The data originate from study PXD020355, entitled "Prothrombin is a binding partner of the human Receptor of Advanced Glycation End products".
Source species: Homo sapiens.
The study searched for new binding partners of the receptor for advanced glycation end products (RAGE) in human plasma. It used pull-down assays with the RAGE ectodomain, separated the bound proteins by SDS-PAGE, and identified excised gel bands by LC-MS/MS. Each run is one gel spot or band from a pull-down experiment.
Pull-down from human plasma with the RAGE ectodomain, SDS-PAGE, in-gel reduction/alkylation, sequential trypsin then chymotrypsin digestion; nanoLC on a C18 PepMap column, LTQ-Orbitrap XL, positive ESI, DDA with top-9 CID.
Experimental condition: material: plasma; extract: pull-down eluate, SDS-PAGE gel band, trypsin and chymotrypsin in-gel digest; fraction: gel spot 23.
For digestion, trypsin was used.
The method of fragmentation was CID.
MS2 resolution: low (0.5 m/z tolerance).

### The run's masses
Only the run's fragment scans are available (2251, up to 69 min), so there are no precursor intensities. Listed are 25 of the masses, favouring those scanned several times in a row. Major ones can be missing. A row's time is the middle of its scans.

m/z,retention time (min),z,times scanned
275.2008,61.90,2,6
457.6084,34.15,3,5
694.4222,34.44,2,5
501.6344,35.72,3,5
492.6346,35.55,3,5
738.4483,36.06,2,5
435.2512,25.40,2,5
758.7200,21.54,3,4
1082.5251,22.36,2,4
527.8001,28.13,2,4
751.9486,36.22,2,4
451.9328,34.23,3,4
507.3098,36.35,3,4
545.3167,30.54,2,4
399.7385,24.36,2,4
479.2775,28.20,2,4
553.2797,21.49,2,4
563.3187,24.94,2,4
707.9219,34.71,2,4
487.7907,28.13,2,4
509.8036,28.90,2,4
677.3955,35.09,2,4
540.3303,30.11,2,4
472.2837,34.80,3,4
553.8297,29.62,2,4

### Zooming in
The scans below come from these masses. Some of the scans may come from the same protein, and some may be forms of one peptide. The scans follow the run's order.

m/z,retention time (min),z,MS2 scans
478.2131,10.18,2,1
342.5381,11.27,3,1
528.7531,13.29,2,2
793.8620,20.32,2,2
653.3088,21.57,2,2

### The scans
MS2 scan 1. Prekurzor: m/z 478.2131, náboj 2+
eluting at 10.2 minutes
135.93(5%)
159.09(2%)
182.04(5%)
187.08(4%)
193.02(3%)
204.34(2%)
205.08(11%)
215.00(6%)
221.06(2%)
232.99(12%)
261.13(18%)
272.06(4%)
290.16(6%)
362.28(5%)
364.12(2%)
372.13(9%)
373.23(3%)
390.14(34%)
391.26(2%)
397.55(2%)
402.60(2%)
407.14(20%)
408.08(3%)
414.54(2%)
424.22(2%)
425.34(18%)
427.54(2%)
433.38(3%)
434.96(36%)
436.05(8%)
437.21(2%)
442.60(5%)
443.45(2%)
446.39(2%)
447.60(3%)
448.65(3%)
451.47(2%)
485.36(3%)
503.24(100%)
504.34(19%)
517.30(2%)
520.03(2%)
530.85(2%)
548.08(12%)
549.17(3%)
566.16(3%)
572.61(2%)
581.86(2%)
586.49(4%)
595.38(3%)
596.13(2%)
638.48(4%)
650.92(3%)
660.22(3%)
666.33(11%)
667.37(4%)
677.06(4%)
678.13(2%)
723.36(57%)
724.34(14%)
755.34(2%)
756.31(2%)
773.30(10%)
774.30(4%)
Sequence: EMELYDR
Estimated confidence: toss-up, 50%
Not ruled out: EMLEYDR - long shot, 25%
These differ by one swap of neighbours.
Interpreted peaks for the leading candidate: 290.16 = y2, 261.13 = b2, 390.14 = b3, 503.24 = b4, 666.33 = b5, 372.13 = b3-H2O, 232.99 = a2, 373.23 = b3-H2O isotope, 391.26 = b3 isotope, 504.34 = b4 isotope, 667.37 = b5 isotope

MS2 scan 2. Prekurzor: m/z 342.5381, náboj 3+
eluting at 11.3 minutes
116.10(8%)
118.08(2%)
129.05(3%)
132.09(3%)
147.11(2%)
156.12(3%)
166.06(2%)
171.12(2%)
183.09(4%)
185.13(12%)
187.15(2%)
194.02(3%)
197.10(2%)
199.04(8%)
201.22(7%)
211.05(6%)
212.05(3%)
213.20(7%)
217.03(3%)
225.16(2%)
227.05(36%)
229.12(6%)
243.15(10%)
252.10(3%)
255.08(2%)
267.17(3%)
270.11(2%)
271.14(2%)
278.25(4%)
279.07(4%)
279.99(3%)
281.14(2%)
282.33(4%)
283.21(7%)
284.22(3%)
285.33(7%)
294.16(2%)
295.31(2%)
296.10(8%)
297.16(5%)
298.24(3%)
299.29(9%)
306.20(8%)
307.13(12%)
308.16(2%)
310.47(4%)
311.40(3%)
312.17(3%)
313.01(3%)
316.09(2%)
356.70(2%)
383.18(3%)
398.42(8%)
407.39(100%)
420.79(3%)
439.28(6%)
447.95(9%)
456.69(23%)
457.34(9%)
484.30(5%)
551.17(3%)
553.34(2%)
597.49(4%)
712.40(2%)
Sequence: LVTDLTKVH
Estimated confidence: near certain, 99%
Interpreted peaks: 156.12 = y1, 383.18 = y3, 484.30 = y4, 243.15 = y4²⁺, 597.49 = y5, 299.29 = y5²⁺, 712.40 = y6, 407.39 = y7²⁺, 456.69 = y8²⁺, 213.20 = b2, 447.95 = y8-H2O²⁺, 185.13 = a2

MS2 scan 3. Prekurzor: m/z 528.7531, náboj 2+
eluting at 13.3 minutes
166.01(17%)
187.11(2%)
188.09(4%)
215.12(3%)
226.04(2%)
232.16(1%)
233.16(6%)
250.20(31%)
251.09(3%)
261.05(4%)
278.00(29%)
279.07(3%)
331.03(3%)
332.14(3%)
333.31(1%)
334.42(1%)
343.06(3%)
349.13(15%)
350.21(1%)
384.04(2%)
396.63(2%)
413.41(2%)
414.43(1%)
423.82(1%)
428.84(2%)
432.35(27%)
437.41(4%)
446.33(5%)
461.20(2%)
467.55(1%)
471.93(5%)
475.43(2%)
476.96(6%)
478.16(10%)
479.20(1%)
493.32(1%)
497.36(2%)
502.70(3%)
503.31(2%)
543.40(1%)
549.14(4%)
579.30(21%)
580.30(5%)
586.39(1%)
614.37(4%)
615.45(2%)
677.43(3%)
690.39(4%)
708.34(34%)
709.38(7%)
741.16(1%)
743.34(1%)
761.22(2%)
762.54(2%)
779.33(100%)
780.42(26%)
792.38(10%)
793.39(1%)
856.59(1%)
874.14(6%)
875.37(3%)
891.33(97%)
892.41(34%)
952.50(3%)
Sequence: NYAEAKDVF
Estimated confidence: near certain, 99%
Interpreted peaks: 166.01 = y1, 579.30 = y5, 708.34 = y6, 779.33 = y7, 471.93 = y8²⁺, 278.00 = b2, 349.13 = b3, 478.16 = b4, 549.14 = b5, 677.43 = b6, 792.38 = b7, 891.33 = b8, 690.39 = y6-H2O, 261.05 = b2-NH3, 331.03 = b3-H2O, 461.20 = b4-NH3, 250.20 = a2, 350.21 = b3 isotope, 479.20 = b4 isotope, 580.30 = y5 isotope, 709.38 = y6 isotope, 780.42 = y7 isotope, 793.39 = b7 isotope, 892.41 = b8 isotope

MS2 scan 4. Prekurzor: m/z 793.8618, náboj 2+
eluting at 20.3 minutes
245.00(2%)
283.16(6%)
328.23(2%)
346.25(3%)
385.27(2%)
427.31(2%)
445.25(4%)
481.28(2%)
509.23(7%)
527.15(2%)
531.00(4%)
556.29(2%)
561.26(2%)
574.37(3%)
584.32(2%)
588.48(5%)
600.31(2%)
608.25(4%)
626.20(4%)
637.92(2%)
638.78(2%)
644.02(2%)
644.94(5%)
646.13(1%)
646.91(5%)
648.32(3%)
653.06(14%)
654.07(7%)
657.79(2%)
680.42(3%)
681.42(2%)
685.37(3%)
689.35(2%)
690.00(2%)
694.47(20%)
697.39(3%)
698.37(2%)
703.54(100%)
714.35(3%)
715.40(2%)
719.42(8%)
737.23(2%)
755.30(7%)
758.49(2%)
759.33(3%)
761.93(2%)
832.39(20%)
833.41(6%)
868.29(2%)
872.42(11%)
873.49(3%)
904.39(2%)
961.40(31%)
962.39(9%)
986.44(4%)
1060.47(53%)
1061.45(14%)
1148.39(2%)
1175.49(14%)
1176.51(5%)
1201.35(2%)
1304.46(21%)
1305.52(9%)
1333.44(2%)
Sequence: RPC(+57.02)FSALEVDETY
Estimated confidence: near certain, 99%
Interpreted peaks: 283.16 = y2, 527.15 = y4, 626.20 = y5, 755.30 = y6, 561.26 = b4, 648.32 = b5, 719.42 = b6, 832.39 = b7, 961.40 = b8, 1060.47 = b9, 1175.49 = b10, 1304.46 = b11, 653.06 = b11²⁺, 703.54 = b12²⁺, 509.23 = y4-H2O, 608.25 = y5-H2O, 737.23 = y6-H2O, 694.47 = b12-H2O²⁺, 833.41 = b7 isotope, 962.39 = b8 isotope, 1061.45 = b9 isotope, 1176.51 = b10 isotope, 1305.52 = b11 isotope

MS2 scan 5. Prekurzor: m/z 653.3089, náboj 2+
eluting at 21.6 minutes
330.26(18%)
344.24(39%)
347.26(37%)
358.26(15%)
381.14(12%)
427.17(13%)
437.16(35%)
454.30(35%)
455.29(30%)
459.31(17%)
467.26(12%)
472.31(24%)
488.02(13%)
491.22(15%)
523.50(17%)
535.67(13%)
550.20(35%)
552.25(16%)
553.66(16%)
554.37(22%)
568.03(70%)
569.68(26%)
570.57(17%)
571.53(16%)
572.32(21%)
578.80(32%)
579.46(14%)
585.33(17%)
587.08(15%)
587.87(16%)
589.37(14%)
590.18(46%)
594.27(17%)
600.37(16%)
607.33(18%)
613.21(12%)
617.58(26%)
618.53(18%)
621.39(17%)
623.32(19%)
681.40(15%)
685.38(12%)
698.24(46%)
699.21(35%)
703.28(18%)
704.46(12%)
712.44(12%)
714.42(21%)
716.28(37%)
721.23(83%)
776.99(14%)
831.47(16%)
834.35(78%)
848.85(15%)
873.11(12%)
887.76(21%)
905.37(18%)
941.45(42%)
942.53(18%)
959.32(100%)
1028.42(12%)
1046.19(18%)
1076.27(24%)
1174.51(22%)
Sequence: GTAGNALMDGASQL
Estimated confidence: near certain, 99%
Interpreted peaks: 347.26 = y3, 590.18 = y6, 721.23 = y7, 834.35 = y8, 905.37 = y9, 1076.27 = y11, 472.31 = b6, 585.33 = b7, 716.28 = b8, 831.47 = b9, 959.32 = b11, 1174.51 = b13, 703.28 = y7-H2O, 454.30 = b6-H2O, 698.24 = b8-H2O, 941.45 = b11-H2O, 1028.42 = b12-H2O, 942.53 = b11-H2O isotope

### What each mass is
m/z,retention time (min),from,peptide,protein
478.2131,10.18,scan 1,EMELYDR (only a guess),-
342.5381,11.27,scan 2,LVTDLTKVH,ALB
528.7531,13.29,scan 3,NYAEAKDVF,ALB
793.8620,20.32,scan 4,RPC(+57.02)FSALEVDETY,ALB
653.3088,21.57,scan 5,GTAGNALMDGASQL,FGB

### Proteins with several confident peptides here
- Scans 2, 3 and 4: 3 peptides of Albumin (ALB, P02768). These scans cover residues 258-266, 342-350 and 509-521 of its 609 residues.